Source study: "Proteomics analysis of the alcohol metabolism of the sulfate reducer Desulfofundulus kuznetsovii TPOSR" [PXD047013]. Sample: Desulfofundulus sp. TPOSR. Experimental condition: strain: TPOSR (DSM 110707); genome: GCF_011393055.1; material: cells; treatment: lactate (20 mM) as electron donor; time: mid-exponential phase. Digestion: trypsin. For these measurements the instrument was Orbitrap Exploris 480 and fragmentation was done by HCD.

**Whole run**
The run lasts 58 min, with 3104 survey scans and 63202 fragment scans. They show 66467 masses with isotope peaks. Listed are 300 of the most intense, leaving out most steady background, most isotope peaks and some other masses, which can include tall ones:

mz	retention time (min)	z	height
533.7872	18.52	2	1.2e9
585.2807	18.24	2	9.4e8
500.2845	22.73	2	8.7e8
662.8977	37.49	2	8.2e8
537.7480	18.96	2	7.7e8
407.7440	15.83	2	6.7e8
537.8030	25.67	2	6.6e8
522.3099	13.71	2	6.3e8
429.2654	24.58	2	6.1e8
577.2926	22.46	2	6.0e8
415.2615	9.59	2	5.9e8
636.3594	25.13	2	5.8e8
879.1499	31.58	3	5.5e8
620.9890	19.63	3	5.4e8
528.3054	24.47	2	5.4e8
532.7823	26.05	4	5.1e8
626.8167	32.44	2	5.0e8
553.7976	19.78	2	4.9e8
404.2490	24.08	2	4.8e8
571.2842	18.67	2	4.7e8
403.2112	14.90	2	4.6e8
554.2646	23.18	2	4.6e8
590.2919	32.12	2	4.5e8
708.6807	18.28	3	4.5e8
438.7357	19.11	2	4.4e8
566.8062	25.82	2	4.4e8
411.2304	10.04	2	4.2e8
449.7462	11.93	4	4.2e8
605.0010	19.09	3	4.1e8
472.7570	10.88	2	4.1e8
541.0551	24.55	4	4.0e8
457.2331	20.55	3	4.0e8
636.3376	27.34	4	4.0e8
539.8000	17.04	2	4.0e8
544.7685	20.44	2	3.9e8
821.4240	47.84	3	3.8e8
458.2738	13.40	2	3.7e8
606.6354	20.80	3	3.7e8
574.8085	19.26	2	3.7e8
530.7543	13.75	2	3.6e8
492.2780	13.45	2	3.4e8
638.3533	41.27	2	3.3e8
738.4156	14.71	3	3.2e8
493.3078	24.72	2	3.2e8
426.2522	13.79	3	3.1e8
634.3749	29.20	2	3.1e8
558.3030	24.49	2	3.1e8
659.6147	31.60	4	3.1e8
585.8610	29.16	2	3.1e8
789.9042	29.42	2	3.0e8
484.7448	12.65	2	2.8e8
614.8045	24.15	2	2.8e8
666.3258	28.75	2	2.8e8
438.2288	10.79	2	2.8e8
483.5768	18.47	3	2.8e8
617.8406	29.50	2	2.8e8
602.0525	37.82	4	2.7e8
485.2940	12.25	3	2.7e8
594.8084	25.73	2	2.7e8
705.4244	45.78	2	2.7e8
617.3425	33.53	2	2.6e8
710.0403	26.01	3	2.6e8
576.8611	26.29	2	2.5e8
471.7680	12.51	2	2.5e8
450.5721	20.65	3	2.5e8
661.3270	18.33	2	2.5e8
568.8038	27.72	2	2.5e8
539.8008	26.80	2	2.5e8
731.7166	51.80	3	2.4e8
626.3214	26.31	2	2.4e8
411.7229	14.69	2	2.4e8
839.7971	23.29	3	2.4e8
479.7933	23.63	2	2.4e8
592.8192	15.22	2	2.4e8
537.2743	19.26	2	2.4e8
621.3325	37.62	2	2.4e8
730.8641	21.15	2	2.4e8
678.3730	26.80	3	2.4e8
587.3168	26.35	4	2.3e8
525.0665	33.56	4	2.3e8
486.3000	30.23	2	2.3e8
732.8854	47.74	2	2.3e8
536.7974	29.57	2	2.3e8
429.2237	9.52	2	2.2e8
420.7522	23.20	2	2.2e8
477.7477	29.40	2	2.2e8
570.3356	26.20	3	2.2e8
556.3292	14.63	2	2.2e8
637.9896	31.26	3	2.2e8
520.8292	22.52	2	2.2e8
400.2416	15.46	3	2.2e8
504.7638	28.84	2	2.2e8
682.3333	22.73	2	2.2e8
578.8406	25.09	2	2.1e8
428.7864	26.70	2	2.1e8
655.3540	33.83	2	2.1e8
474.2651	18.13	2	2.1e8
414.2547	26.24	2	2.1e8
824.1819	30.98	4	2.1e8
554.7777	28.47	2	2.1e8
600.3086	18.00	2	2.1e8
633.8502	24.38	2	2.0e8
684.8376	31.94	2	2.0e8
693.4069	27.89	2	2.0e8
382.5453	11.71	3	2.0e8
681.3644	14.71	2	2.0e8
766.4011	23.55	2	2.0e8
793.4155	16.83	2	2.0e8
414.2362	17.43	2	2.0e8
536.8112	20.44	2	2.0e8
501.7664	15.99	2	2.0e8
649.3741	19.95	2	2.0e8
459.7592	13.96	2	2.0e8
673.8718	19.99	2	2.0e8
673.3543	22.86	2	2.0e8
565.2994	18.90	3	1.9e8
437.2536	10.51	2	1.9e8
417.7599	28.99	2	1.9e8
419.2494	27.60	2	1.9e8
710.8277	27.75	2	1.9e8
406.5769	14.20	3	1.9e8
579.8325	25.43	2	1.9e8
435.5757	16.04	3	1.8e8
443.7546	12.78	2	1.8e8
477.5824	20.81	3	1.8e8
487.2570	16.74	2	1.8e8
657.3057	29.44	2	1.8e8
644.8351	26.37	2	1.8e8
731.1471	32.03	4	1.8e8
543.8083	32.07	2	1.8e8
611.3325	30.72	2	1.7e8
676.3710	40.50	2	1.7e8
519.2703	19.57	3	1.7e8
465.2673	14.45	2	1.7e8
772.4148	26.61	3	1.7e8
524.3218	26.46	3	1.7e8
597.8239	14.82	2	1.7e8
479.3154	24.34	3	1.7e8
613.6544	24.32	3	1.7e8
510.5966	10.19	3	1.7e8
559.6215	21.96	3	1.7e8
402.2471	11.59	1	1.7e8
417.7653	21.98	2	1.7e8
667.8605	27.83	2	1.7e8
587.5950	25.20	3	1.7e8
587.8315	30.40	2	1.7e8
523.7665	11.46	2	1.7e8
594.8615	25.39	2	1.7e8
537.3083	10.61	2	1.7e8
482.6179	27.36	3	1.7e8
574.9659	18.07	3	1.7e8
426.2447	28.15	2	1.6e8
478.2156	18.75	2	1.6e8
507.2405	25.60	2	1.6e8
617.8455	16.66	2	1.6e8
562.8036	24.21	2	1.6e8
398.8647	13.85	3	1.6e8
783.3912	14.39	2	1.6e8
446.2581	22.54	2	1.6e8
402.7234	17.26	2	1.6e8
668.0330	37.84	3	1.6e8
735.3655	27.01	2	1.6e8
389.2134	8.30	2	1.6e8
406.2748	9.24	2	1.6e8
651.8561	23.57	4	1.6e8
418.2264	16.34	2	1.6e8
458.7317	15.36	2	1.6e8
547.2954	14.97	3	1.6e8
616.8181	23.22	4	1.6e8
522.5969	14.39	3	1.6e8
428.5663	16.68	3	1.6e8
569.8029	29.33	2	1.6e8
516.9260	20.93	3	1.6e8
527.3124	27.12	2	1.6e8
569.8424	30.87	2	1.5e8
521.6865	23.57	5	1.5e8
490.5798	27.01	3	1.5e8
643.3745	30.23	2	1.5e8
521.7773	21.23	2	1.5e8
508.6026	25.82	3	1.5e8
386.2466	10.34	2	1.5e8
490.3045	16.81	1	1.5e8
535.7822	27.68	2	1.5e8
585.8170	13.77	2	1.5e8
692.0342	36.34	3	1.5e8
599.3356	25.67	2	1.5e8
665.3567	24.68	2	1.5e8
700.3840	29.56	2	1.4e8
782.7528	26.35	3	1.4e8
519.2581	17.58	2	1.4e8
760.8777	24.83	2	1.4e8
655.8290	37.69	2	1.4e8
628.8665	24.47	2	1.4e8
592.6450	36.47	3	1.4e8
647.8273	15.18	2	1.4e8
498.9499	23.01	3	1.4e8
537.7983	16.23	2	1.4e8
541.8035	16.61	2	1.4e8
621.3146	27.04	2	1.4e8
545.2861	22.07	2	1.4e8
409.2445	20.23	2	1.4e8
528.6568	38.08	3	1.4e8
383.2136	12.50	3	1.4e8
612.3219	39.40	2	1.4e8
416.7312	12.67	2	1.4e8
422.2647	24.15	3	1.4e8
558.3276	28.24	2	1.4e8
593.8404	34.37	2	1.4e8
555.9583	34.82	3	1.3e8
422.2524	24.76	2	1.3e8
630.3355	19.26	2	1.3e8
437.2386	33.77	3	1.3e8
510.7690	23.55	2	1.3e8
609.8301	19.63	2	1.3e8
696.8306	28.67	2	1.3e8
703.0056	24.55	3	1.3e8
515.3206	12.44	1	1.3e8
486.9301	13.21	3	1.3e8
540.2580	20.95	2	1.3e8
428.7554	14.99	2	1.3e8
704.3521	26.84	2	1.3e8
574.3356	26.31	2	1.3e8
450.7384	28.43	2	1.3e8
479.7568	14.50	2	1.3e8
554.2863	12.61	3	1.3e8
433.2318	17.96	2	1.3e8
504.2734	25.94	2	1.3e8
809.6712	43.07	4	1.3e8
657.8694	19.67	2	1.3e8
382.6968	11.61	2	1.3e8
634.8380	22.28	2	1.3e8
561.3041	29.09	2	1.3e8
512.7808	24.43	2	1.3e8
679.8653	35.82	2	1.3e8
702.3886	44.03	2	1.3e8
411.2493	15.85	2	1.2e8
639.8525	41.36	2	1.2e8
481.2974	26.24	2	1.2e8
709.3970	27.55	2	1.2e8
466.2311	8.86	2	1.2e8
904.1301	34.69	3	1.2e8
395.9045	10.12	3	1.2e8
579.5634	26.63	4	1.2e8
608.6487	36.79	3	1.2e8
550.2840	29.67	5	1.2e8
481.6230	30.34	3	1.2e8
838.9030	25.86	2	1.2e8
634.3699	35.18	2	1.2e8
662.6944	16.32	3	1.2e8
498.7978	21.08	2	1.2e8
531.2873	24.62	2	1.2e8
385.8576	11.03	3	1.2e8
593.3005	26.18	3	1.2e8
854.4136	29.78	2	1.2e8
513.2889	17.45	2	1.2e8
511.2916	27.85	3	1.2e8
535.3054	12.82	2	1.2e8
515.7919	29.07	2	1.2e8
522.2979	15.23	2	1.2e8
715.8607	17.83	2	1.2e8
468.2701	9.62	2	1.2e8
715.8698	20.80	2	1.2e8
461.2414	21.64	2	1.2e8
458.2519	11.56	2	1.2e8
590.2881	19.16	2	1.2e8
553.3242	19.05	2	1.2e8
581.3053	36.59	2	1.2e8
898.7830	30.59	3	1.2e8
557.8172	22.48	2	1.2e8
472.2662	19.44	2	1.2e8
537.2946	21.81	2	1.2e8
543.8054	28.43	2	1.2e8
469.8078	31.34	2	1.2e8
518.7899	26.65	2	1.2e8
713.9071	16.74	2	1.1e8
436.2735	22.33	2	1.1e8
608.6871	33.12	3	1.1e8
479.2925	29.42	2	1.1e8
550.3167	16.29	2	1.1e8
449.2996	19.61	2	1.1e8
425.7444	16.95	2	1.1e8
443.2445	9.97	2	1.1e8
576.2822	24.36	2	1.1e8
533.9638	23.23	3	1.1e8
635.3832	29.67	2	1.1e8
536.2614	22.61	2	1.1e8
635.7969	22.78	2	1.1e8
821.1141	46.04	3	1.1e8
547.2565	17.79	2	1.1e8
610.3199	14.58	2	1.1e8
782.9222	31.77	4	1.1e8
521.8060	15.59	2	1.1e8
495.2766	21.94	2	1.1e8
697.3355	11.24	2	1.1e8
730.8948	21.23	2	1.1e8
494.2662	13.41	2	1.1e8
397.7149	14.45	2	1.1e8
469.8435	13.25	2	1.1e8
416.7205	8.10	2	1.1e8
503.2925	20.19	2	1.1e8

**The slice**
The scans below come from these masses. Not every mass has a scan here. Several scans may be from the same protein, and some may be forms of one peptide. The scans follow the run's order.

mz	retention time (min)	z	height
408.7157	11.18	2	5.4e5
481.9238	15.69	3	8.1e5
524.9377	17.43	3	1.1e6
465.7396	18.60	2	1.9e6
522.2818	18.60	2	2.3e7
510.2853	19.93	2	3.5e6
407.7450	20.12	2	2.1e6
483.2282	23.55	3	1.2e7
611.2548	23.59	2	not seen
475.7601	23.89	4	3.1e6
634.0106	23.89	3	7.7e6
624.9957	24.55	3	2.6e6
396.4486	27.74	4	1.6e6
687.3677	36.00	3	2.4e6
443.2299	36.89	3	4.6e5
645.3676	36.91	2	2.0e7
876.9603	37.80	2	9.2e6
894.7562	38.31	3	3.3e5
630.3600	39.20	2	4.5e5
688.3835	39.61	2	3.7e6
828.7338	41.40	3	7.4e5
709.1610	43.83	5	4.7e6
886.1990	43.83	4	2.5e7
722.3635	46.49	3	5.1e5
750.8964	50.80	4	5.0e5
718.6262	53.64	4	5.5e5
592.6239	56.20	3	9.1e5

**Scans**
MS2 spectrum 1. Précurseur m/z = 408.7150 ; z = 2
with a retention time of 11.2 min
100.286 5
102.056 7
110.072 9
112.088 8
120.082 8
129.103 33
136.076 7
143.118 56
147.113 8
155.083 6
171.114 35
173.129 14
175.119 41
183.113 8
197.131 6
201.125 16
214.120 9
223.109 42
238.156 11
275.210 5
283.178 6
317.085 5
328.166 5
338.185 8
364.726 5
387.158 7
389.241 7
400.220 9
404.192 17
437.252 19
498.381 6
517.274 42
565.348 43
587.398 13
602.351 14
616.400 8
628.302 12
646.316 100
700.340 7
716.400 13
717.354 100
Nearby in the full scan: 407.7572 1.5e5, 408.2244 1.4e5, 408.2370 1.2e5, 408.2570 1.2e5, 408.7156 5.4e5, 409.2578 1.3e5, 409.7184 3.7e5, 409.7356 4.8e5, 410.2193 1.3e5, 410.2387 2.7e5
Top hit: VAELNDR (confidence 95%)
Ion assignments: [(102.06, "imm. E"), (112.09, "imm. R-NH3"), (143.12, "a2"), (171.11, "b2"), (175.12, "y1"), (404.19, "y3"), (517.27, "y4"), (628.30, "y5-H2O"), (646.32, "y5"), (717.35, "y6")]

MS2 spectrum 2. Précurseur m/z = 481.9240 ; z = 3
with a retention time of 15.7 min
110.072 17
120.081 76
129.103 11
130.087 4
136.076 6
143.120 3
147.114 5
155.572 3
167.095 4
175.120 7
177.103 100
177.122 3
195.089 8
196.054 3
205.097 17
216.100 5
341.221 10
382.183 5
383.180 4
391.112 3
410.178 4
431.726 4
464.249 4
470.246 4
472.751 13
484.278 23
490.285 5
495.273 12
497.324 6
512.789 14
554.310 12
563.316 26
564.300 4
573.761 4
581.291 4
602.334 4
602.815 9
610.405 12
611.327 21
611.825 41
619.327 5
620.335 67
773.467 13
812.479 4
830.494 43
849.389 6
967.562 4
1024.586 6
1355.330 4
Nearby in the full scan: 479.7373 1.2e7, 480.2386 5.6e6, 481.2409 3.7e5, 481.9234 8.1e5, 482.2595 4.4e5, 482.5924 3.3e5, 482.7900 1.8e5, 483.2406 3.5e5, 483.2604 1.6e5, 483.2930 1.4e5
Top hit: GFNTGHGYIRPPK (confidence 99%)
Ion assignments: [(110.07, "imm. H"), (120.08, "imm. F"), (129.10, "y1-H2O"), (130.09, "y1-NH3"), (136.08, "imm. Y"), (147.11, "y1"), (167.10, "internal GH-CO"), (177.10, "a2"), (195.09, "internal GH"), (205.10, "b2"), (216.10, "internal NT"), (341.22, "y3"), (410.18, "internal NTGH"), (484.28, "y8++"), (497.32, "y4"), (512.79, "y9++"), (554.31, "y10-H2O++"), (563.32, "y10++"), (610.41, "y5"), (611.33, "y11-H2O++"), (611.83, "y11-NH3++"), (620.34, "y11++"), (773.47, "y6"), (830.49, "y7"), (967.56, "y8"), (1024.59, "y9")]

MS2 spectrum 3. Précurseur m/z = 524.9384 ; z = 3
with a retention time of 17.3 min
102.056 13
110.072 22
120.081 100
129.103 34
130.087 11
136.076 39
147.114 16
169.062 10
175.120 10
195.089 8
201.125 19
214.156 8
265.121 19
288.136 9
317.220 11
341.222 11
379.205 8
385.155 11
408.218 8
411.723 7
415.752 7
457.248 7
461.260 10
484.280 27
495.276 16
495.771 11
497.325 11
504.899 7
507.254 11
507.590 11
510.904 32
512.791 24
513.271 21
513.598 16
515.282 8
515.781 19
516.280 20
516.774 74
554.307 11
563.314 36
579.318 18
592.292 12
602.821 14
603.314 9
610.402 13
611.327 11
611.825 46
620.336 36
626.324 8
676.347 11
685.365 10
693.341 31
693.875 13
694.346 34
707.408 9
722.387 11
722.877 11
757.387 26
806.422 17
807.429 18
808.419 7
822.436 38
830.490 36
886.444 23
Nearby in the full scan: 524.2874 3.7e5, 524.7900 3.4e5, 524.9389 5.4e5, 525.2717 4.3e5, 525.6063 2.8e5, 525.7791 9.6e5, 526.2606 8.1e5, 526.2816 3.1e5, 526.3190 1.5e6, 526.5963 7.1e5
Compared with scan 2, this peptide measures about 129.04 Da heavier. Recurring here: that scan's y3, y4, y5, y7, y8++, y9++, y10++ and y11++.
Top hit: EGFNTGHGYIRPPK (confidence 99%)
Ion assignments: [(102.06, "a1"), (110.07, "imm. H"), (120.08, "imm. F"), (129.10, "y1-H2O"), (130.09, "y1-NH3"), (136.08, "imm. Y"), (147.11, "y1"), (169.06, "b2-H2O"), (195.09, "internal GH"), (341.22, "y3"), (415.75, "y7++"), (484.28, "y8++"), (497.33, "y4"), (512.79, "y9++"), (554.31, "y10-H2O++"), (563.31, "y10++"), (610.40, "y5"), (611.33, "y11-H2O++"), (611.83, "y11-NH3++"), (620.34, "y11++"), (685.37, "y12-NH3++"), (693.88, "y12++"), (722.39, "y13++"), (830.49, "y7")]

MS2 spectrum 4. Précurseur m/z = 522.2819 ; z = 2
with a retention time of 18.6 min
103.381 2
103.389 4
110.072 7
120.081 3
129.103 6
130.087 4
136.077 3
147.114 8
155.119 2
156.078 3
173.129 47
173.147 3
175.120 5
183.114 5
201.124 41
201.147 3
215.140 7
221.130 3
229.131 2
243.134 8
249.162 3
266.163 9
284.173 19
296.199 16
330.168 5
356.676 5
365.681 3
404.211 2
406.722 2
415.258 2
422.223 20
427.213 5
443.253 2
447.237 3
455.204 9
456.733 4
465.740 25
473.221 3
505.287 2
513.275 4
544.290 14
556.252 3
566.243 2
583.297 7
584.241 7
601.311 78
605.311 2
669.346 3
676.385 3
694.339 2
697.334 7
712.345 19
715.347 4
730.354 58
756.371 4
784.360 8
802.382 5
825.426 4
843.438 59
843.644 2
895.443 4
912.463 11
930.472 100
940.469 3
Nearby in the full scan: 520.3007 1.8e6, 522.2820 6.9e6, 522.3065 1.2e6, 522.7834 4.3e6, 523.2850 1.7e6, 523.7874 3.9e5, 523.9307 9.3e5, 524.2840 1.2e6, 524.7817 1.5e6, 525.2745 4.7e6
Top hit: ISLEGPYHK (confidence 99%)
Ion assignments: [(110.07, "imm. H"), (129.10, "y1-H2O"), (130.09, "y1-NH3"), (136.08, "imm. Y"), (147.11, "y1"), (173.13, "a2"), (183.11, "b2-H2O"), (201.12, "b2"), (215.14, "internal LE-CO"), (243.13, "internal LE"), (266.16, "y2-H2O"), (284.17, "y2"), (296.20, "b3-H2O"), (330.17, "internal SLE"), (356.68, "y6-H2O++"), (365.68, "y6++"), (415.26, "a4"), (422.22, "y7++"), (443.25, "b4"), (447.24, "y3"), (455.20, "internal GPYH"), (456.73, "y8-H2O++"), (465.74, "y8++"), (513.28, "precursor-H2O++"), (544.29, "y4"), (601.31, "y5"), (712.35, "y6-H2O"), (730.35, "y6"), (825.43, "y7-H2O"), (843.44, "y7"), (912.46, "y8-H2O"), (930.47, "y8")]

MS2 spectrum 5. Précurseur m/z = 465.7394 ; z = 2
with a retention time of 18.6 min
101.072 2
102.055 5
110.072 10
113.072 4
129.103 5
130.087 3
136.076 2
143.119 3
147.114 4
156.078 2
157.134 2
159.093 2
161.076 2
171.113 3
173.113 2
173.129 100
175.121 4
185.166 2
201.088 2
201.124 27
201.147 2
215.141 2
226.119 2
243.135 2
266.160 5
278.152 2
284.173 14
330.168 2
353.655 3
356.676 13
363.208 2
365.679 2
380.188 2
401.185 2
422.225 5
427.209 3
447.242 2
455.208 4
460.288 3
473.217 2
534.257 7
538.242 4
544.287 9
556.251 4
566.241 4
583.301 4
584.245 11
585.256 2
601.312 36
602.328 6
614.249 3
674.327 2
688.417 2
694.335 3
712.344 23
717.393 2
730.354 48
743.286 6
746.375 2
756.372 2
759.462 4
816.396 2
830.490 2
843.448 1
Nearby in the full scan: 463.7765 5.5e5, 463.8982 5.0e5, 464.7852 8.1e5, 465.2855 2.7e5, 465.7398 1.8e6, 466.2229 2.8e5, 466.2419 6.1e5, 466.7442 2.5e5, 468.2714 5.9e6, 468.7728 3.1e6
Against scan 4, the neutral mass is about 113.08 Da lighter. The two peak together, so the shorter may have broken off the longer in the ion source. Shared peaks include scan 4's y2, y3, y4, y5, y6, y6++, y7 and y7++. Shifted by that mass: scan 4's b4 to 330.17 (b3 here).
Top hit: SLEGPYHK (confidence 99%)
Ion assignments: [(102.06, "imm. E"), (110.07, "imm. H"), (129.10, "y1-H2O"), (130.09, "y1-NH3"), (136.08, "imm. Y"), (147.11, "y1"), (173.13, "a2"), (201.12, "b2"), (215.14, "internal LE-CO"), (243.14, "internal LE"), (284.17, "y2"), (330.17, "b3"), (356.68, "y6-H2O++"), (365.68, "y6++"), (422.23, "y7++"), (447.24, "y3"), (455.21, "internal GPYH"), (544.29, "y4"), (601.31, "y5"), (712.34, "y6-H2O"), (730.35, "y6"), (843.45, "y7")]

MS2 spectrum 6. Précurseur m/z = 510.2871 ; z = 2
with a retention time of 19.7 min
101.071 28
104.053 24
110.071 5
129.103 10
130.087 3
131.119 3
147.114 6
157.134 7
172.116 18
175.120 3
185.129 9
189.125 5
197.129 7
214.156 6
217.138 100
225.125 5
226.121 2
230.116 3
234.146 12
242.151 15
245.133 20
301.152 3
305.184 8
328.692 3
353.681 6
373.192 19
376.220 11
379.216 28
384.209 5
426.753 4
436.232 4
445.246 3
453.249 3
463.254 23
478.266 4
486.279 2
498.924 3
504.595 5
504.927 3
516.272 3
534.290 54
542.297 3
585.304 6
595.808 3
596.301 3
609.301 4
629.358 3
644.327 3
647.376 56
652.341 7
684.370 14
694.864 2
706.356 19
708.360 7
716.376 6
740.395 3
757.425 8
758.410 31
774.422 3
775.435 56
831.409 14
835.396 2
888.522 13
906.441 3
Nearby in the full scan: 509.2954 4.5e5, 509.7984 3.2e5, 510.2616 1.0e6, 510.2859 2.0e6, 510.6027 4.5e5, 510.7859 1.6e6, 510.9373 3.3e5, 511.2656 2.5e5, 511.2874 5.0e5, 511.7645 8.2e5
Top hit: MLQIASAASK (confidence 90%)
Ion assignments: [(101.07, "imm. Q"), (104.05, "imm. M"), (129.10, "y1-H2O"), (130.09, "y1-NH3"), (147.11, "y1"), (157.13, "internal IA-CO"), (185.13, "internal IA"), (214.16, "internal LQ-CO"), (217.14, "a2"), (230.12, "internal ASA"), (234.15, "y2"), (242.15, "internal LQ"), (245.13, "b2"), (301.15, "internal ASAA"), (305.18, "y3"), (373.19, "b3"), (376.22, "y4"), (379.22, "y8-H2O++"), (445.25, "y5-H2O"), (463.25, "y5"), (486.28, "b4"), (534.29, "y6"), (647.38, "y7"), (757.43, "y8-H2O"), (758.41, "y8-NH3"), (775.44, "y8"), (888.52, "y9")]

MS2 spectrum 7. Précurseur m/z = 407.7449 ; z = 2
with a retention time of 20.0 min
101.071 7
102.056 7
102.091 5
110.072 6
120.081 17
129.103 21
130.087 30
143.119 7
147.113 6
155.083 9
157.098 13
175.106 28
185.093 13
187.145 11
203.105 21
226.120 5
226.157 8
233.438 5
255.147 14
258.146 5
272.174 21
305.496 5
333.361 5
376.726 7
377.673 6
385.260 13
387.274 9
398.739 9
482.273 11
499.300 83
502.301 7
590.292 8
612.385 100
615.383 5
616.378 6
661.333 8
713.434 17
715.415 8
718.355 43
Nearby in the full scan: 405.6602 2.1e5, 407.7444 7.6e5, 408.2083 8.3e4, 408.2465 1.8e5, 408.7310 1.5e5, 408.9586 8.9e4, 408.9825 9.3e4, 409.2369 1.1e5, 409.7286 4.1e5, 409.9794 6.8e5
Top hit: TTINLPR (confidence 99%)
Ion assignments: [(175.11, "a2"), (185.09, "b2-H2O"), (203.11, "b2"), (255.15, "y2-NH3"), (272.17, "y2"), (385.26, "y3"), (398.74, "precursor-H2O++"), (482.27, "y4-NH3"), (499.30, "y4"), (612.39, "y5"), (713.43, "y6")]

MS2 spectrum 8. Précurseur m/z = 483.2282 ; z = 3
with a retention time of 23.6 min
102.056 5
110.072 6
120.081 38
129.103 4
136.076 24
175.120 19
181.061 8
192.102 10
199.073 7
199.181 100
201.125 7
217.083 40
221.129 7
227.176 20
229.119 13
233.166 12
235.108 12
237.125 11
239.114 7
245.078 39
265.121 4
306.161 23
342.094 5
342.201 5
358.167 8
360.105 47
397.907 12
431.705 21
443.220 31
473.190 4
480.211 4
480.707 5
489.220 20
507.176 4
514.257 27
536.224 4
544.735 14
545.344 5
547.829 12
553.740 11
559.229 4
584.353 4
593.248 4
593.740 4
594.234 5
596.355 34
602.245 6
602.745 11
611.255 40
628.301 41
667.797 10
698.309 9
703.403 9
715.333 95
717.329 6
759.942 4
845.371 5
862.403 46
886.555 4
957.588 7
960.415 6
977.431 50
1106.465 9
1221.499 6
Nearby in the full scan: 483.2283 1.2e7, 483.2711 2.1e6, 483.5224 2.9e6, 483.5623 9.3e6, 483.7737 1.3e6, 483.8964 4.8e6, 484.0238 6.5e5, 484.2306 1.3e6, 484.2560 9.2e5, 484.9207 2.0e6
Top hit: LLDEDFSNAHMR (confidence 99%)
Ion assignments: [(102.06, "imm. E"), (110.07, "imm. H"), (120.08, "imm. F"), (175.12, "y1"), (199.18, "a2"), (201.13, "internal LD-CO"), (217.08, "internal DE-CO"), (227.18, "b2"), (229.12, "internal LD"), (235.11, "internal FS"), (245.08, "internal DE"), (306.16, "y2"), (342.09, "internal DED-H2O"), (342.20, "b3"), (358.17, "y6++"), (360.11, "internal DED"), (431.71, "y7++"), (443.22, "y3"), (473.19, "internal LDED"), (480.21, "y8-H2O++"), (480.71, "y8-NH3++"), (489.22, "y8++"), (507.18, "internal DEDF"), (514.26, "y4"), (544.74, "y9-H2O++"), (553.74, "y9++"), (602.25, "y10-H2O++"), (602.75, "y10-NH3++"), (611.26, "y10++"), (628.30, "y5"), (667.80, "y11++"), (698.31, "y6-NH3"), (715.33, "y6"), (845.37, "y7-NH3"), (862.40, "y7"), (977.43, "y8"), (1106.47, "y9"), (1221.50, "y10")]

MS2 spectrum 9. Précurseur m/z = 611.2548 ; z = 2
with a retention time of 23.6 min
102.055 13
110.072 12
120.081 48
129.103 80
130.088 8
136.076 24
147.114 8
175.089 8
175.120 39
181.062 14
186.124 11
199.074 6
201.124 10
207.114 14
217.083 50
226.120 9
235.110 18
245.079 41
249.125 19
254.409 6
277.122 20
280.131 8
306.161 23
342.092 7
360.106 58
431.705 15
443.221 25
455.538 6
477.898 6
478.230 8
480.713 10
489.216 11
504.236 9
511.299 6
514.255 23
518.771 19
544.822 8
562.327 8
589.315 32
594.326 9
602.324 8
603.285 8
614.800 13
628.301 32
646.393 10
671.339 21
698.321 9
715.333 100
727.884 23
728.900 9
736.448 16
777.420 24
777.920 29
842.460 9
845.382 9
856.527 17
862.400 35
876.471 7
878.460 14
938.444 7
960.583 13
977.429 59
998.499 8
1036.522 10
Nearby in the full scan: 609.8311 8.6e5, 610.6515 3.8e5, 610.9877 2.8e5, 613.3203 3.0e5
Against scan 8, this peptide measures about 226.17 Da lighter. Recurring here: scan 8's y3, y4, y5, y6, y7, y7++, y8 and y8++.
Top hit: DEDFSNAHMR (confidence 99%)
Ion assignments: [(102.06, "imm. E"), (110.07, "imm. H"), (120.08, "imm. F"), (175.12, "y1"), (207.11, "internal FS-CO"), (217.08, "a2"), (235.11, "internal FS"), (245.08, "b2"), (306.16, "y2"), (342.09, "b3-H2O"), (360.11, "b3"), (431.71, "y7++"), (443.22, "y3"), (489.22, "y8++"), (514.26, "y4"), (628.30, "y5"), (715.33, "y6"), (845.38, "y7-NH3"), (862.40, "y7"), (977.43, "y8")]

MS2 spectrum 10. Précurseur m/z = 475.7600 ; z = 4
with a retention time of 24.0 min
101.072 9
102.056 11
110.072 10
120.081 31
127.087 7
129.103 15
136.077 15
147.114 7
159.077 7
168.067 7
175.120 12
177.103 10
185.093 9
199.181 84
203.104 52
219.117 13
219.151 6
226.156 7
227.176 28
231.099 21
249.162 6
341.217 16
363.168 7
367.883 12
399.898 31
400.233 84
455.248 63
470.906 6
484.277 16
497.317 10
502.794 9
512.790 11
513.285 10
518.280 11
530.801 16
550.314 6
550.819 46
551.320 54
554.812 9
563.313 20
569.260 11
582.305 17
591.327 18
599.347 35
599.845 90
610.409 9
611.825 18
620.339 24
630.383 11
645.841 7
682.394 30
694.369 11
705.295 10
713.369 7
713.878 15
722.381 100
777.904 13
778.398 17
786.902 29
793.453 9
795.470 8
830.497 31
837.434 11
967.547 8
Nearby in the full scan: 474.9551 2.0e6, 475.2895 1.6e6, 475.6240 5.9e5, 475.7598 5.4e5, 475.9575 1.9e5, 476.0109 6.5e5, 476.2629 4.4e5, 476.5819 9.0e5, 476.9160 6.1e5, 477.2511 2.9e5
Relative to scan 3, this peptide measures about 327.22 Da heavier. Recurring here: scan 3's y4, y5, y7, y8++, y9++, y10++, y11++ and y13++.
Top hit: LLTEGFNTGHGYIRPPK (confidence 99%)
Ion assignments: [(102.06, "imm. E"), (110.07, "imm. H"), (120.08, "imm. F"), (129.10, "y1-H2O"), (136.08, "imm. Y"), (147.11, "y1"), (199.18, "a2"), (226.16, "y2-H2O"), (227.18, "b2"), (249.16, "y4++"), (341.22, "y3"), (363.17, "internal FNT"), (484.28, "y8++"), (497.32, "y4"), (512.79, "y9++"), (563.31, "y10++"), (610.41, "y5"), (611.83, "y11-NH3++"), (620.34, "y11++"), (713.37, "y13-H2O++"), (713.88, "y13-NH3++"), (722.38, "y13++"), (777.90, "y14-H2O++"), (778.40, "y14-NH3++"), (786.90, "y14++"), (830.50, "y7"), (837.43, "y15++"), (967.55, "y8")]

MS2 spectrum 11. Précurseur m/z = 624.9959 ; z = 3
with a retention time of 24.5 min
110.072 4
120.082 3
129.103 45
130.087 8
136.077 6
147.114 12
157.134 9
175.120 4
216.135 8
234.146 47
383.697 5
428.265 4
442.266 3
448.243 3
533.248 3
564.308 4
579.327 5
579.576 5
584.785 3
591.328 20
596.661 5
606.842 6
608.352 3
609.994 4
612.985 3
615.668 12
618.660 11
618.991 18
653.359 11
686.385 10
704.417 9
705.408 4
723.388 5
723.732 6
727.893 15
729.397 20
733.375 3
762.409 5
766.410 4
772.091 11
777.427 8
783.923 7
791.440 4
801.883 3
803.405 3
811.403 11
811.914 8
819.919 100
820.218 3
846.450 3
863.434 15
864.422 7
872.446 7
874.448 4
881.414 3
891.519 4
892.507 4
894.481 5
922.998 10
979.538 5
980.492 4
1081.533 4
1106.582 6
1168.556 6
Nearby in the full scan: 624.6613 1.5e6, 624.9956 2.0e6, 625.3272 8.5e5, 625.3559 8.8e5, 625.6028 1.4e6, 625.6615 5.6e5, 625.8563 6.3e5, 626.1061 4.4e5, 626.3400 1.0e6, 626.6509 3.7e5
Top hit: RITGYLSTVDRFNDSK with an M+1 precursor (confidence 99%)
Ion assignments: [(120.08, "imm. F"), (129.10, "y1-H2O"), (130.09, "y1-NH3"), (136.08, "imm. Y"), (147.11, "y1"), (216.14, "y2-H2O"), (234.15, "y2"), (383.70, "y6++"), (428.27, "b4"), (533.25, "internal DRFN"), (584.79, "y10++"), (591.33, "b5"), (618.66, "precursor-H2O+++"), (618.99, "precursor-NH3+++"), (704.42, "b6"), (762.41, "b13++"), (791.44, "b7"), (811.40, "b14-NH3++"), (819.92, "b14++"), (863.43, "b15++"), (881.41, "y7"), (980.49, "y8"), (1081.53, "y9"), (1106.58, "b10"), (1168.56, "y10")]

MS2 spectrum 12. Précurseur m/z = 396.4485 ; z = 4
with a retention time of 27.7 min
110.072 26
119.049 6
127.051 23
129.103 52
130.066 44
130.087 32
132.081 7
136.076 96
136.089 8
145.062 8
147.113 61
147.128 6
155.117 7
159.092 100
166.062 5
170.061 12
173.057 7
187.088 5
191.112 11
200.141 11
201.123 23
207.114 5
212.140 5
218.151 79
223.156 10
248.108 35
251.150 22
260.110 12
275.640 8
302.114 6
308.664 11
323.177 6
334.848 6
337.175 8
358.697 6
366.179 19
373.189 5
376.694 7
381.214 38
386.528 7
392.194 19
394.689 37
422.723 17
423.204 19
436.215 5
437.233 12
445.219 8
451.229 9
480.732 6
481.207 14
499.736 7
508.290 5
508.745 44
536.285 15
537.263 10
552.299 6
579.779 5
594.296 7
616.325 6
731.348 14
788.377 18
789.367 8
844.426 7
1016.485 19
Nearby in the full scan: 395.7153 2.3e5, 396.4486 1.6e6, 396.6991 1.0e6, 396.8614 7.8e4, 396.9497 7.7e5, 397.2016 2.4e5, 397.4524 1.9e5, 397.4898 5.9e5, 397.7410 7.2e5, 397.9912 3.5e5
Top hit: GDIHIHDLDWYAK (confidence 99%)
Ion assignments: [(110.07, "imm. H"), (129.10, "y1-H2O"), (130.09, "y1-NH3"), (136.08, "imm. Y"), (145.06, "a2"), (147.11, "y1"), (159.09, "imm. W"), (173.06, "b2"), (191.11, "y3++"), (200.14, "y2-H2O"), (201.12, "y2-NH3"), (218.15, "y2"), (223.16, "internal IH-CO"), (251.15, "internal IH"), (275.64, "y4-NH3++"), (302.11, "internal DW"), (337.18, "b6++"), (366.18, "internal DIH"), (381.21, "y3"), (392.19, "precursor-NH3++++"), (394.69, "b7++"), (423.20, "b4"), (451.23, "b8++"), (481.21, "internal HDLD"), (499.74, "b9-H2O++"), (508.29, "a5"), (508.75, "b9++"), (536.29, "b5"), (788.38, "b7"), (1016.49, "b9")]

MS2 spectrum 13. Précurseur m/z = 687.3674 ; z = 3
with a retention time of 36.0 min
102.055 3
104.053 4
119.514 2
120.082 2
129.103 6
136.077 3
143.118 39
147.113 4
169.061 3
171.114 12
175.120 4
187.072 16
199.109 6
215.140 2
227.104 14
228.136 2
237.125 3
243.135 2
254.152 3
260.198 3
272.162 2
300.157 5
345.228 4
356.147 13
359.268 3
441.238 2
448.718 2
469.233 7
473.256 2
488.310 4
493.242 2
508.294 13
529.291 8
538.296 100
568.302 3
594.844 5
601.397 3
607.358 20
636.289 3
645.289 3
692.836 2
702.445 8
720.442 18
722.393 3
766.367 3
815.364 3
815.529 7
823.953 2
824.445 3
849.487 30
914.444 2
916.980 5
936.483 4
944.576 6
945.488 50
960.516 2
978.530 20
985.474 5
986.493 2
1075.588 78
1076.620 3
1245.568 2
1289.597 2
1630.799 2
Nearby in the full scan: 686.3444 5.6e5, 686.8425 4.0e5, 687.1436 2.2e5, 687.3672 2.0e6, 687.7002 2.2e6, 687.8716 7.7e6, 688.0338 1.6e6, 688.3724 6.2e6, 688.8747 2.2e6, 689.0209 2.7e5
Top hit: AVGGEDRQTAMELTIEVLK (confidence 99%)
Ion assignments: [(102.06, "imm. E"), (104.05, "imm. M"), (129.10, "y1-H2O"), (143.12, "a2"), (147.11, "y1"), (171.11, "b2"), (215.14, "internal LT"), (228.14, "b3"), (243.14, "internal EL"), (260.20, "y2"), (359.27, "y3"), (448.72, "b9-H2O++"), (488.31, "y4"), (493.24, "b10++"), (601.40, "y5"), (702.45, "y6"), (815.53, "y7"), (823.95, "y14++"), (914.44, "b9"), (916.98, "y16++"), (936.48, "y17-H2O++"), (944.58, "y8"), (945.49, "y17++"), (985.47, "b10"), (1245.57, "b12")]
Likely also present: EGLPEEIVYAVR (2+), giving y1 175.12, b2 187.07, b3 300.16, y3 345.23, y4 508.29, y5 607.36, y6 720.44, y7 849.49, y8 978.53, y9 1075.59

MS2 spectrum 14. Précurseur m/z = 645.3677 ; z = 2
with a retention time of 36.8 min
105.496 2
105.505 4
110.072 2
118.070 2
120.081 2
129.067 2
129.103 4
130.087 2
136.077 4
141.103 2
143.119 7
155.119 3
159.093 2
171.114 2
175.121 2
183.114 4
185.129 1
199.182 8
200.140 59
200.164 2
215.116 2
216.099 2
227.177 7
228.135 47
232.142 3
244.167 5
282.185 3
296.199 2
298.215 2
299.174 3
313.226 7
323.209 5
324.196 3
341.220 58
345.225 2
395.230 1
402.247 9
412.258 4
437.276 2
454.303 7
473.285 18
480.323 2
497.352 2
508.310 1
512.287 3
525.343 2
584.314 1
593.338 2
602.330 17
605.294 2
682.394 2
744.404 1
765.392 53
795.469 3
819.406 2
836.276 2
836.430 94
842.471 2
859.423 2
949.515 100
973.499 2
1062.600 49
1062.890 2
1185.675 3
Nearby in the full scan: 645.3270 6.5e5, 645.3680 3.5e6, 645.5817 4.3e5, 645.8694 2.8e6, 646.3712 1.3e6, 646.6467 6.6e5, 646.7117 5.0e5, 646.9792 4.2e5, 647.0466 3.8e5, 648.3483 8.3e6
Top hit: NLLLAYEAGLGR (confidence 99%)
Ion assignments: [(129.07, "internal AG"), (136.08, "imm. Y"), (143.12, "internal GL-CO"), (171.11, "internal GL"), (175.12, "y1"), (185.13, "internal LA"), (199.18, "internal LL-CO"), (200.14, "a2"), (215.12, "y2-NH3"), (227.18, "internal LL"), (228.14, "b2"), (232.14, "y2"), (298.22, "internal LLA"), (299.17, "internal AGLG"), (313.23, "a3"), (323.21, "b3-H2O"), (324.20, "b3-NH3"), (341.22, "b3"), (345.23, "y3"), (402.25, "y4"), (437.28, "b4-NH3"), (454.30, "b4"), (473.29, "y5"), (508.31, "b5-NH3"), (525.34, "b5"), (584.31, "y6-H2O"), (602.33, "y6"), (765.39, "y7"), (819.41, "y8-NH3"), (836.43, "y8"), (949.52, "y9"), (1062.60, "y10")]

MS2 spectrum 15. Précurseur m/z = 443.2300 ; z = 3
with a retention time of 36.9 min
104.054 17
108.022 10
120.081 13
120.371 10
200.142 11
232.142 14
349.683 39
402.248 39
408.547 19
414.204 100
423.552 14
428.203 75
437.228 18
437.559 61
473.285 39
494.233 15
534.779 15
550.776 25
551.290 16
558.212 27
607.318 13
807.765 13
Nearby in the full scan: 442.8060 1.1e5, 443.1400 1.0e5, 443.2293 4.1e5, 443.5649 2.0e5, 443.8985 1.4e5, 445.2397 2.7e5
Relative to scan 14, the neutral mass is about 37.95 Da heavier. Recurring here: scan 14's y2, y4 and y5.
Top hit: NLLLAYEAGLGR + a calcium ion in place of two protons (+37.947 Da) (site open) (confidence 90%)
Ion assignments: [(200.14, "a2"), (232.14, "y2"), (402.25, "y4"), (437.23, "precursor-H2O+++"), (437.56, "precursor-NH3+++"), (473.29, "y5"), (494.23, "y9++"), (550.78, "y10++"), (607.32, "y11++")]

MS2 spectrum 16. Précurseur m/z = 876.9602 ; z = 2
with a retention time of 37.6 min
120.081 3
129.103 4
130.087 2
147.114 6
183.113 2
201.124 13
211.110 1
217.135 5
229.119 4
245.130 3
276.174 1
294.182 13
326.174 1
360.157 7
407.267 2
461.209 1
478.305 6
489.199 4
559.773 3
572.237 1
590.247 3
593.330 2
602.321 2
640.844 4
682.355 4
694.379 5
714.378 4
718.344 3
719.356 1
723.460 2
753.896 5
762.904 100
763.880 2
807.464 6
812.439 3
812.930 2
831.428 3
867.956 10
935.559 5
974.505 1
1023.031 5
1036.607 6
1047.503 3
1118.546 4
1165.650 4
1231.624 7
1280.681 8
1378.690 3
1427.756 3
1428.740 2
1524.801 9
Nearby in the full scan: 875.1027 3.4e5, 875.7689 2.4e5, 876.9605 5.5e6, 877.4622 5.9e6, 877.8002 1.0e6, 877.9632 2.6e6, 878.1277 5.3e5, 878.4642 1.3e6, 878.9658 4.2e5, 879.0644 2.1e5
Top hit: EVPFDETKITDAIFK (confidence 99%)
Ion assignments: [(120.08, "imm. F"), (129.10, "y1-H2O"), (130.09, "y1-NH3"), (147.11, "y1"), (201.12, "a2"), (211.11, "b2-H2O"), (217.14, "internal PF-CO"), (229.12, "b2"), (245.13, "internal PF"), (276.17, "y2-H2O"), (294.18, "y2"), (326.17, "b3"), (360.16, "internal PFD"), (407.27, "y3"), (478.31, "y4"), (489.20, "internal PFDE"), (590.25, "internal PFDET"), (593.33, "y5"), (640.84, "y11++"), (694.38, "y6"), (714.38, "y12++"), (718.34, "internal PFDETK"), (753.90, "y13-H2O++"), (762.90, "y13++"), (807.46, "y7"), (812.44, "y14++"), (867.96, "precursor-H2O++"), (935.56, "y8"), (1036.61, "y9"), (1165.65, "y10"), (1280.68, "y11"), (1427.76, "y12"), (1524.80, "y13")]

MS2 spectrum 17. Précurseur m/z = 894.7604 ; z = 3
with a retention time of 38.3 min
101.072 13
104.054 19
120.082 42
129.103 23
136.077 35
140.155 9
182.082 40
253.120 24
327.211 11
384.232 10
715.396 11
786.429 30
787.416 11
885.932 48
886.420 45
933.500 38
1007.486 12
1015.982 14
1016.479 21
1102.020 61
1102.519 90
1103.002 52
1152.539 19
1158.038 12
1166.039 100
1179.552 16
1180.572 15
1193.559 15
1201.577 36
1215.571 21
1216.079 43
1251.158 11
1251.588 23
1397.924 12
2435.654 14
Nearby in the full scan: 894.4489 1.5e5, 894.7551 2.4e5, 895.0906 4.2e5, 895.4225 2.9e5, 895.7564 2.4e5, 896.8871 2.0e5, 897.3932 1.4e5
Top hit: RLNPSFAFMDSSFNRPYGDQVAY (confidence 99%)
Ion assignments: [(101.07, "imm. Q"), (104.05, "imm. M"), (120.08, "imm. F"), (136.08, "imm. Y"), (182.08, "y1"), (253.12, "y2"), (384.23, "b3"), (715.40, "b6"), (786.43, "b7"), (885.93, "b15++"), (933.50, "b8"), (1007.49, "b17-NH3++"), (1015.98, "b17++"), (1016.48, "b17++ iso1"), (1102.02, "b19++"), (1102.52, "b19++ iso1"), (1166.04, "b20++"), (1179.55, "b10"), (1215.57, "b21++"), (1216.08, "b21++ iso1")]

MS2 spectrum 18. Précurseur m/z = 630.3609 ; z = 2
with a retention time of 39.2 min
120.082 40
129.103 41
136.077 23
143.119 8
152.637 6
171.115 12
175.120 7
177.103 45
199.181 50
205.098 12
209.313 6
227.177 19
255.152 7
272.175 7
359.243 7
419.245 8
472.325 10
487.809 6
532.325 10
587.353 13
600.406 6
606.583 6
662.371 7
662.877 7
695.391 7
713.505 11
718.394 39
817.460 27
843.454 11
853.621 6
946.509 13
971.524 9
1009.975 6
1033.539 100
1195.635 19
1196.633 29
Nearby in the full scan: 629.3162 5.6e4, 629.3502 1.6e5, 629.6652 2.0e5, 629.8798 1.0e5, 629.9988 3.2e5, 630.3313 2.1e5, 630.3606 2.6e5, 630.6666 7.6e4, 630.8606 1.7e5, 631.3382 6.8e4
Top hit: LLSEVMDLAIR (confidence 99%)
Ion assignments: [(175.12, "y1"), (199.18, "a2"), (227.18, "b2"), (359.24, "y3"), (472.33, "y4"), (587.35, "y5"), (718.39, "y6"), (817.46, "y7"), (946.51, "y8"), (1033.54, "y9")]

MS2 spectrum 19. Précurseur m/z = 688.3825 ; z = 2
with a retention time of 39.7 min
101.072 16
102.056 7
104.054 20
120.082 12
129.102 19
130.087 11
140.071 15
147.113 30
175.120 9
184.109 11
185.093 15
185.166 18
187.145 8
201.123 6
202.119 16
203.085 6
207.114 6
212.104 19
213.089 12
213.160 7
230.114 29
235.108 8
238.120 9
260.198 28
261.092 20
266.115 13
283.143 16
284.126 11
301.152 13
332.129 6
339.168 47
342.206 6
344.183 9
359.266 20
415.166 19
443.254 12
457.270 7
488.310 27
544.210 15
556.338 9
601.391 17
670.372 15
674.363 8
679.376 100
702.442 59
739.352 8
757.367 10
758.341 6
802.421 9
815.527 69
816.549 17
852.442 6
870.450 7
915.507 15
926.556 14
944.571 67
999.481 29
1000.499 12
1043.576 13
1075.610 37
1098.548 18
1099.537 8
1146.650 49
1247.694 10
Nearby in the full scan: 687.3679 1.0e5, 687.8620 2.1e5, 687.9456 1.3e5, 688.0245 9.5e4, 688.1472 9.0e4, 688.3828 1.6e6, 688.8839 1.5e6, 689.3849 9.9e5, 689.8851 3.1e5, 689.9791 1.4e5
Relative to scan 13, this peptide measures about 684.33 Da lighter. Recurring here: that scan's y1, y2, y3, y4, y5, y6, y7 and y8. Moved by the same mass: scan 13's b9 to 230.11 (b2 here), b10 to 301.15 (b3 here).
Top hit: QTAMELTIEVLK (confidence 99%)
Ion assignments: [(101.07, "a1"), (102.06, "imm. E"), (104.05, "imm. M"), (129.10, "y1-H2O"), (130.09, "y1-NH3"), (147.11, "y1"), (185.17, "internal VL-CO"), (202.12, "a2"), (203.09, "internal AM"), (212.10, "b2-H2O"), (213.09, "b2-NH3"), (213.16, "internal VL"), (230.11, "b2"), (260.20, "y2"), (261.09, "internal ME"), (283.14, "b3-H2O"), (284.13, "b3-NH3"), (301.15, "b3"), (332.13, "internal AME"), (342.21, "internal IEV"), (344.18, "internal ELT"), (359.27, "y3"), (415.17, "b4-NH3"), (443.25, "internal TIEV"), (457.27, "internal ELTI"), (488.31, "y4"), (544.21, "b5-NH3"), (601.39, "y5"), (679.38, "precursor-H2O++"), (702.44, "y6"), (758.34, "b7-NH3"), (815.53, "y7"), (870.45, "b8-H2O"), (926.56, "y8-H2O"), (944.57, "y8"), (999.48, "b9-H2O"), (1075.61, "y9"), (1098.55, "b10-H2O"), (1099.54, "b10-NH3"), (1146.65, "y10"), (1247.69, "y11")]

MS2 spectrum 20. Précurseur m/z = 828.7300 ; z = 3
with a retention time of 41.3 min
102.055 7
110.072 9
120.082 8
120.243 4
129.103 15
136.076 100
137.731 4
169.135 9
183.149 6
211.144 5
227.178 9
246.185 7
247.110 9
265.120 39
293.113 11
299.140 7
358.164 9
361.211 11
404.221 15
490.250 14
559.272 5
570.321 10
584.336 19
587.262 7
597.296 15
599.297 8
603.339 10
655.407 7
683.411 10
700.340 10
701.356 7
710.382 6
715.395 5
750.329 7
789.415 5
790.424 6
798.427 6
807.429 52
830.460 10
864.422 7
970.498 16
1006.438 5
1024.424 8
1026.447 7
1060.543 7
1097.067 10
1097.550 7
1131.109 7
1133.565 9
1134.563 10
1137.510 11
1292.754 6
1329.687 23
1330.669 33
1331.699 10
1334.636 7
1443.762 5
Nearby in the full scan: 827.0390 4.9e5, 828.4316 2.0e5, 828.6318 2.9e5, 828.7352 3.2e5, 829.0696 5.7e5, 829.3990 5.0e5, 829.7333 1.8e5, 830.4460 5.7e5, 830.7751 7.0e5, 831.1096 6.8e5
Top hit: EYYTNSFHIPVYYPISSFEK (confidence 90%)
Ion assignments: [(102.06, "a1"), (110.07, "imm. H"), (120.08, "imm. F"), (129.10, "y1-H2O"), (136.08, "imm. Y"), (265.12, "a2"), (293.11, "b2"), (404.22, "y7++"), (597.30, "y5"), (710.38, "y6"), (789.42, "y7-H2O"), (790.42, "y13++"), (807.43, "y7"), (970.50, "y8"), (1024.42, "b8-H2O"), (1133.57, "y9"), (1134.56, "y9 iso1"), (1137.51, "b9-H2O"), (1329.69, "y11"), (1334.64, "b11-NH3")]

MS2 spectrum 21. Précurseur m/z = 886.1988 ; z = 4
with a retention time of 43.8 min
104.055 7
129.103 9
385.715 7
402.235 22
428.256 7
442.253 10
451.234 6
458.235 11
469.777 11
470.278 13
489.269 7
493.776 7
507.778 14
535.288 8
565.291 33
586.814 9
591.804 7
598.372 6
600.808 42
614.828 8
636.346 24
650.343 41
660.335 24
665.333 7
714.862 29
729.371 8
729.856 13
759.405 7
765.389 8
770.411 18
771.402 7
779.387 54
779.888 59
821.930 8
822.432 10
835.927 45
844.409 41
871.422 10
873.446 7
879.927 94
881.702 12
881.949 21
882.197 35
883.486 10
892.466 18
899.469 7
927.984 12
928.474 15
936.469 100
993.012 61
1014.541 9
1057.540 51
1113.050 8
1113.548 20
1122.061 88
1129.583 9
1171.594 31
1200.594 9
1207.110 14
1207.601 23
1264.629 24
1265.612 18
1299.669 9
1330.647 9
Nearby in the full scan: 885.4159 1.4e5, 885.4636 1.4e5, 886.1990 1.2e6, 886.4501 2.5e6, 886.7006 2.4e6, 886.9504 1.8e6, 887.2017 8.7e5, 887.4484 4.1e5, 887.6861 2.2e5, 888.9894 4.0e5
Top hit: IREAKGDLMDAVEEILAETNRENANVGNSPSAK (confidence 99%)
Ion assignments: [(104.06, "imm. M"), (129.10, "y1-H2O"), (385.72, "b7++"), (402.24, "y4"), (442.25, "b8++"), (470.28, "b4"), (489.27, "y5"), (507.78, "b9++"), (565.29, "b10++"), (591.80, "b11-H2O++"), (598.37, "b5"), (600.81, "b11++"), (650.34, "b12++"), (660.34, "y7"), (714.86, "b13++"), (729.37, "y14++"), (759.41, "y8"), (770.41, "b7"), (779.39, "b14++"), (779.89, "y15++"), (835.93, "b15++"), (844.41, "y16++"), (871.42, "y17-NH3++"), (873.45, "y9"), (879.93, "y17++"), (881.70, "precursor-H2O++++"), (881.95, "precursor-NH3++++"), (882.20, "precursor-NH3++++ iso1"), (883.49, "b8"), (892.47, "b16++"), (927.98, "b17++"), (928.47, "b25+++"), (936.47, "y18++"), (993.01, "y19++"), (1014.54, "b9"), (1057.54, "y20++"), (1113.05, "y21-H2O++"), (1113.55, "y21-NH3++"), (1122.06, "y21++"), (1129.58, "b10"), (1171.59, "y22++"), (1200.59, "b11"), (1207.11, "y23++"), (1207.60, "y23++ iso1"), (1264.63, "y24++"), (1299.67, "b12")]

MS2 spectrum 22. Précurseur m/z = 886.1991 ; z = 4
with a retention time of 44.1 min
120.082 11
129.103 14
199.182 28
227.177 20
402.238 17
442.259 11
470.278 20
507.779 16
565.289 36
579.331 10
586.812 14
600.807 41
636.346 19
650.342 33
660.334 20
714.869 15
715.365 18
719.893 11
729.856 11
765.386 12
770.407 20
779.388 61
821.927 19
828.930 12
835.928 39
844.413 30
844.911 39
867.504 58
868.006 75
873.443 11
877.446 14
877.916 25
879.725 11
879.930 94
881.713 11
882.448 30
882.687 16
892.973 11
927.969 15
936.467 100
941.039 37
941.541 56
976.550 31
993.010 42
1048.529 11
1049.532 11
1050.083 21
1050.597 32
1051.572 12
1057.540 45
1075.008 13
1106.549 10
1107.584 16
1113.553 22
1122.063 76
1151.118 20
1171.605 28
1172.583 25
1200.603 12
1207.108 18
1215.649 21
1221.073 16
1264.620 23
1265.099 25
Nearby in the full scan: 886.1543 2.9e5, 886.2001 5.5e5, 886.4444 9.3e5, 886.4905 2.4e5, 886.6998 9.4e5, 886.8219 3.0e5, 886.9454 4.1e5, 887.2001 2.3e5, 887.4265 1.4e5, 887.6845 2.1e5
Same precursor as scan 21 and at about the same time. Recurring here: that scan's y17++, y18++, y19++, y20++, y21++, y22++, y23++ and y24++.
Top hit: IREAKGDLMDAVEEILAETNRENANVGNSPSAK (confidence 99%)
Ion assignments: [(129.10, "y1-H2O"), (199.18, "internal IL-CO"), (227.18, "internal IL"), (402.24, "y4"), (442.26, "b8++"), (470.28, "b4"), (507.78, "b9++"), (565.29, "b10++"), (600.81, "b11++"), (650.34, "b12++"), (660.33, "y7"), (714.87, "b13++"), (715.37, "b13++ iso1"), (770.41, "b7"), (779.39, "b14++"), (835.93, "b15++"), (844.41, "y16++"), (844.91, "y16++ iso1"), (873.44, "y9"), (879.93, "y17++"), (881.71, "precursor-H2O++++"), (927.97, "b17++"), (936.47, "y18++"), (993.01, "y19++"), (1048.53, "y30+++"), (1057.54, "y20++"), (1113.55, "y21-NH3++"), (1122.06, "y21++"), (1171.61, "y22++"), (1200.60, "b11"), (1207.11, "y23++"), (1264.62, "y24++")]

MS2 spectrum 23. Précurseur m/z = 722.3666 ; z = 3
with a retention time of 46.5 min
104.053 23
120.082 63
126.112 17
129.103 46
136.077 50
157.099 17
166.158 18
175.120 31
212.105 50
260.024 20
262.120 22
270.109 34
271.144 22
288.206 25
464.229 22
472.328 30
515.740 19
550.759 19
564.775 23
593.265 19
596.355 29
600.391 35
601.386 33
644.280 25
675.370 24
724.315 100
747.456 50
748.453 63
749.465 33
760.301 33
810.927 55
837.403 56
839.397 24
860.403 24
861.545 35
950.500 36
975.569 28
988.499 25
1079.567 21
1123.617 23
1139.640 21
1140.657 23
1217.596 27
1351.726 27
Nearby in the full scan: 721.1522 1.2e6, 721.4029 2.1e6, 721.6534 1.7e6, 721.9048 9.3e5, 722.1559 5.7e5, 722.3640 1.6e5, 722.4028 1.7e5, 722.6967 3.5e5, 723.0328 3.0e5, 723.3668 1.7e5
Top hit: GVNFEPGDPNYDLFQLAIR (confidence 99%)
Ion assignments: [(120.08, "imm. F"), (129.10, "a2"), (136.08, "imm. Y"), (157.10, "b2"), (175.12, "y1"), (270.11, "internal PGD"), (271.14, "b3"), (288.21, "y2"), (472.33, "y4"), (600.39, "y5"), (675.37, "y11++"), (747.46, "y6"), (975.57, "y8")]

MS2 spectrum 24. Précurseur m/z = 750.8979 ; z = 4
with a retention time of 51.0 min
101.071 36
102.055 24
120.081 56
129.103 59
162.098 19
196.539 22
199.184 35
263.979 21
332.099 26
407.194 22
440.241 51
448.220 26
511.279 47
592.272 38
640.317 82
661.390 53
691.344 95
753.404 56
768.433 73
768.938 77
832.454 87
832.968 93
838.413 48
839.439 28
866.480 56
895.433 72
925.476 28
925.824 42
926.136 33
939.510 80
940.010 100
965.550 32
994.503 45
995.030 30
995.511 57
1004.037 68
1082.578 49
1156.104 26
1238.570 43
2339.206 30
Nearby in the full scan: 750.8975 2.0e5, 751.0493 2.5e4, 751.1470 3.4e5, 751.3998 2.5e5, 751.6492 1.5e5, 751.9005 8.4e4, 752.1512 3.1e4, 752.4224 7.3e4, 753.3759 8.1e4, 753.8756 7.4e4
Top hit: KYN(+0.98)GQVFGVEDVQDVVEKVLIEAGHAR (confidence 95%)
Ion assignments: [(101.07, "imm. Q"), (102.06, "imm. E"), (120.08, "imm. F"), (407.19, "b3"), (440.24, "y4"), (448.22, "b8++"), (511.28, "y5"), (592.27, "b5"), (640.32, "y6"), (661.39, "y12++"), (691.34, "b6"), (753.40, "y7"), (768.43, "y14++"), (768.94, "y14++ iso1"), (832.45, "y15++"), (838.41, "b7"), (866.48, "y8"), (895.43, "b8"), (939.51, "y17++"), (940.01, "y17++ iso1"), (965.55, "y9"), (994.50, "b9"), (995.03, "y18-H2O++"), (995.51, "y18-NH3++"), (1004.04, "y18++"), (1238.57, "b11")]

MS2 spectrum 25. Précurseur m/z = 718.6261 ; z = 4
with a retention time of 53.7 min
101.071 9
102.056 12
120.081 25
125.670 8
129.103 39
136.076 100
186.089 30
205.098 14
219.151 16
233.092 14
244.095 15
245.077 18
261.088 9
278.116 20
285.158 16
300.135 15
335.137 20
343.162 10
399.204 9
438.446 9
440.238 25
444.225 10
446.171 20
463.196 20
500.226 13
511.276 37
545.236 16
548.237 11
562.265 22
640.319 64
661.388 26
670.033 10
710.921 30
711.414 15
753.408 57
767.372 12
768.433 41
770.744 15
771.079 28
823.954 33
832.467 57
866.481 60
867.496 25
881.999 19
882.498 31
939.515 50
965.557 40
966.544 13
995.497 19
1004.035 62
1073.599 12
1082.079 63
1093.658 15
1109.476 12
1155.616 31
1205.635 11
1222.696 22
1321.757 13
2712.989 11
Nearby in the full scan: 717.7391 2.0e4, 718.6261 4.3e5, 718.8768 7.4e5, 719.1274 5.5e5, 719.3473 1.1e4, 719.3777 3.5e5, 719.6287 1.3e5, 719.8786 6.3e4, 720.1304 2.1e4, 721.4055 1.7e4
Against scan 24, this peptide measures about 129.09 Da lighter. The peaks in common include scan 24's y7, y8, y9, y12++, y14++, y15++, y17++ and y18++. Shifted by that mass: that scan's b5 to 463.20 (b4 here), b6 to 562.27 (b5 here).
Top hit: YNGQVFGVEDVQDVVEKVLIEAGHAR (confidence 99%)
Ion assignments: [(101.07, "imm. Q"), (102.06, "imm. E"), (120.08, "imm. F"), (136.08, "imm. Y"), (186.09, "internal GQ"), (205.10, "internal FG"), (244.10, "internal QD"), (245.08, "internal ED"), (261.09, "b2-NH3"), (278.12, "b2"), (285.16, "internal GQV"), (335.14, "b3"), (343.16, "internal DVQ"), (440.24, "y4"), (446.17, "b4-NH3"), (463.20, "b4"), (511.28, "y5"), (545.24, "b5-NH3"), (562.27, "b5"), (640.32, "y6"), (661.39, "y12++"), (710.92, "y13++"), (753.41, "y7"), (768.43, "y14++"), (770.74, "y21+++"), (771.08, "y21+++ iso1"), (823.95, "y15-NH3++"), (832.47, "y15++"), (866.48, "y8"), (882.00, "y16++"), (882.50, "y16++ iso1"), (939.52, "y17++"), (965.56, "y9"), (1004.04, "y18++"), (1082.08, "y20++"), (1093.66, "y10"), (1155.62, "y21++"), (1222.70, "y11"), (1321.76, "y12")]

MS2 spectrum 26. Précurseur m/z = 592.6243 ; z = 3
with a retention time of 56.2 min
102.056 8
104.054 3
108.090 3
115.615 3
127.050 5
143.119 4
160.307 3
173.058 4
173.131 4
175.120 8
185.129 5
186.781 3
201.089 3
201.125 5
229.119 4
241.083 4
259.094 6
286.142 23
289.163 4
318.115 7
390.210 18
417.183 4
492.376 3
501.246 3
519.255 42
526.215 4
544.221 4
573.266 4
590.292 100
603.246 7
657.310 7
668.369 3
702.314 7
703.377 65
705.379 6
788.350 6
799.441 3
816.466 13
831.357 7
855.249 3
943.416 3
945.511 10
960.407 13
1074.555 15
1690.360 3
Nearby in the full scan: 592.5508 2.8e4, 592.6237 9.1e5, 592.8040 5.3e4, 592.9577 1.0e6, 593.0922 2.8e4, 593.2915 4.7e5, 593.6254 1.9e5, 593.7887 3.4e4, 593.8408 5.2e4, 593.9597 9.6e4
Top hit: GDLMDAVEEILAETNR (confidence 99%)
Ion assignments: [(102.06, "imm. E"), (104.05, "imm. M"), (173.06, "b2"), (175.12, "y1"), (185.13, "internal LA"), (201.09, "internal AE"), (201.13, "internal DL-CO"), (229.12, "internal DL"), (241.08, "internal EE-H2O"), (259.09, "internal EE"), (286.14, "b3"), (289.16, "y2"), (318.12, "internal MDA"), (390.21, "y3"), (417.18, "b4"), (501.25, "y4-H2O"), (519.26, "y4"), (573.27, "y5-NH3"), (590.29, "y5"), (603.25, "b6"), (702.31, "b7"), (703.38, "y6"), (799.44, "y7-NH3"), (816.47, "y7"), (831.36, "b8"), (945.51, "y8"), (960.41, "b9"), (1074.56, "y9")]

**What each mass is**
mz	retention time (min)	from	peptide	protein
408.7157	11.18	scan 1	VAELNDR	Ribonucleoside-triphosphate reductase class III catalytic subunit (A0A1M6CET6)
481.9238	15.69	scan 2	GFNTGHGYIRPPK	Ribonucleoside-triphosphate reductase class III catalytic subunit (A0A1M6CET6)
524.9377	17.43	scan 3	EGFNTGHGYIRPPK	Ribonucleoside-triphosphate reductase class III catalytic subunit (A0A1M6CET6)
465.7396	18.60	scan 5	SLEGPYHK	Ribonucleoside-triphosphate reductase class III catalytic subunit (A0A1M6CET6)
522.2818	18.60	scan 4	ISLEGPYHK	Ribonucleoside-triphosphate reductase class III catalytic subunit (A0A1M6CET6)
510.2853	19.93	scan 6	MLQIASAASK	Ribonucleoside-triphosphate reductase class III catalytic subunit (A0A1M6CET6)
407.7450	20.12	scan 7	TTINLPR	Ribonucleoside-triphosphate reductase class III catalytic subunit (A0A1M6CET6)
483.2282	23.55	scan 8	LLDEDFSNAHMR	Ribonucleoside-triphosphate reductase class III catalytic subunit (A0A1M6CET6)
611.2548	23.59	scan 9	DEDFSNAHMR	Ribonucleoside-triphosphate reductase class III catalytic subunit (A0A1M6CET6)
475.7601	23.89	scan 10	LLTEGFNTGHGYIRPPK	Ribonucleoside-triphosphate reductase class III catalytic subunit (A0A1M6CET6)
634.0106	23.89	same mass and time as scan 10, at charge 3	LLTEGFNTGHGYIRPPK	Ribonucleoside-triphosphate reductase class III catalytic subunit (A0A1M6CET6)
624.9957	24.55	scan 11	RITGYLSTVDRFNDSK with an M+1 precursor	Ribonucleoside-triphosphate reductase class III catalytic subunit (A0A1M6CET6)
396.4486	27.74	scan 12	GDIHIHDLDWYAK	Ribonucleoside-triphosphate reductase class III catalytic subunit (A0A1M6CET6)
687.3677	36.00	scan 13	AVGGEDRQTAMELTIEVLK	Ribonucleoside-triphosphate reductase class III catalytic subunit (A0A1M6CET6)
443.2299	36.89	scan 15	NLLLAYEAGLGR + a calcium ion in place of two protons (+37.947 Da) (site open)	Ribonucleoside-triphosphate reductase class III catalytic subunit (A0A1M6CET6)
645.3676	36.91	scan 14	NLLLAYEAGLGR	Ribonucleoside-triphosphate reductase class III catalytic subunit (A0A1M6CET6)
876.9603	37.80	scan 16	EVPFDETKITDAIFK	Ribonucleoside-triphosphate reductase class III catalytic subunit (A0A1M6CET6)
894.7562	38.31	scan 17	RLNPSFAFMDSSFNRPYGDQVAY	Ribonucleoside-triphosphate reductase class III catalytic subunit (A0A1M6CET6)
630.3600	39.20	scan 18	LLSEVMDLAIR	Ribonucleoside-triphosphate reductase class III catalytic subunit (A0A1M6CET6)
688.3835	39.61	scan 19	QTAMELTIEVLK	Ribonucleoside-triphosphate reductase class III catalytic subunit (A0A1M6CET6)
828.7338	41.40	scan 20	EYYTNSFHIPVYYPISSFEK	Ribonucleoside-triphosphate reductase class III catalytic subunit (A0A1M6CET6)
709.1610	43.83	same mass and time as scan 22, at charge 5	IREAKGDLMDAVEEILAETNRENANVGNSPSAK	Ribonucleoside-triphosphate reductase class III catalytic subunit (A0A1M6CET6)
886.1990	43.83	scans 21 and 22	IREAKGDLMDAVEEILAETNRENANVGNSPSAK	Ribonucleoside-triphosphate reductase class III catalytic subunit (A0A1M6CET6)
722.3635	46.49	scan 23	GVNFEPGDPNYDLFQLAIR	Ribonucleoside-triphosphate reductase class III catalytic subunit (A0A1M6CET6)
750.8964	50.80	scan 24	KYN(+0.98)GQVFGVEDVQDVVEKVLIEAGHAR	Ribonucleoside-triphosphate reductase class III catalytic subunit (A0A1M6CET6)
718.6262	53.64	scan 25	YNGQVFGVEDVQDVVEKVLIEAGHAR	Ribonucleoside-triphosphate reductase class III catalytic subunit (A0A1M6CET6)
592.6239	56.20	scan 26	GDLMDAVEEILAETNR	Ribonucleoside-triphosphate reductase class III catalytic subunit (A0A1M6CET6)

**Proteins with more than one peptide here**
- Scans 1, 2, 3, 4, 5, 6, 7, 8, 9, 10, 11, 12, 13, 14, 15, 16, 17, 18, 19, 20, 21, 22, 23, 24, 25 and 26: 24 peptides of Ribonucleoside-triphosphate reductase class III catalytic subunit (SAMN02745219_00654, A0A1M6CET6, Desulfofundulus thermosubterraneus). These scans cover residues 12-26, 30-48, 53-79, 94-136, 143-167, 179-195, 283-294, 310-328, 333-355, 381-387, 402-412, 542-570 and 644-666 of its 672 residues.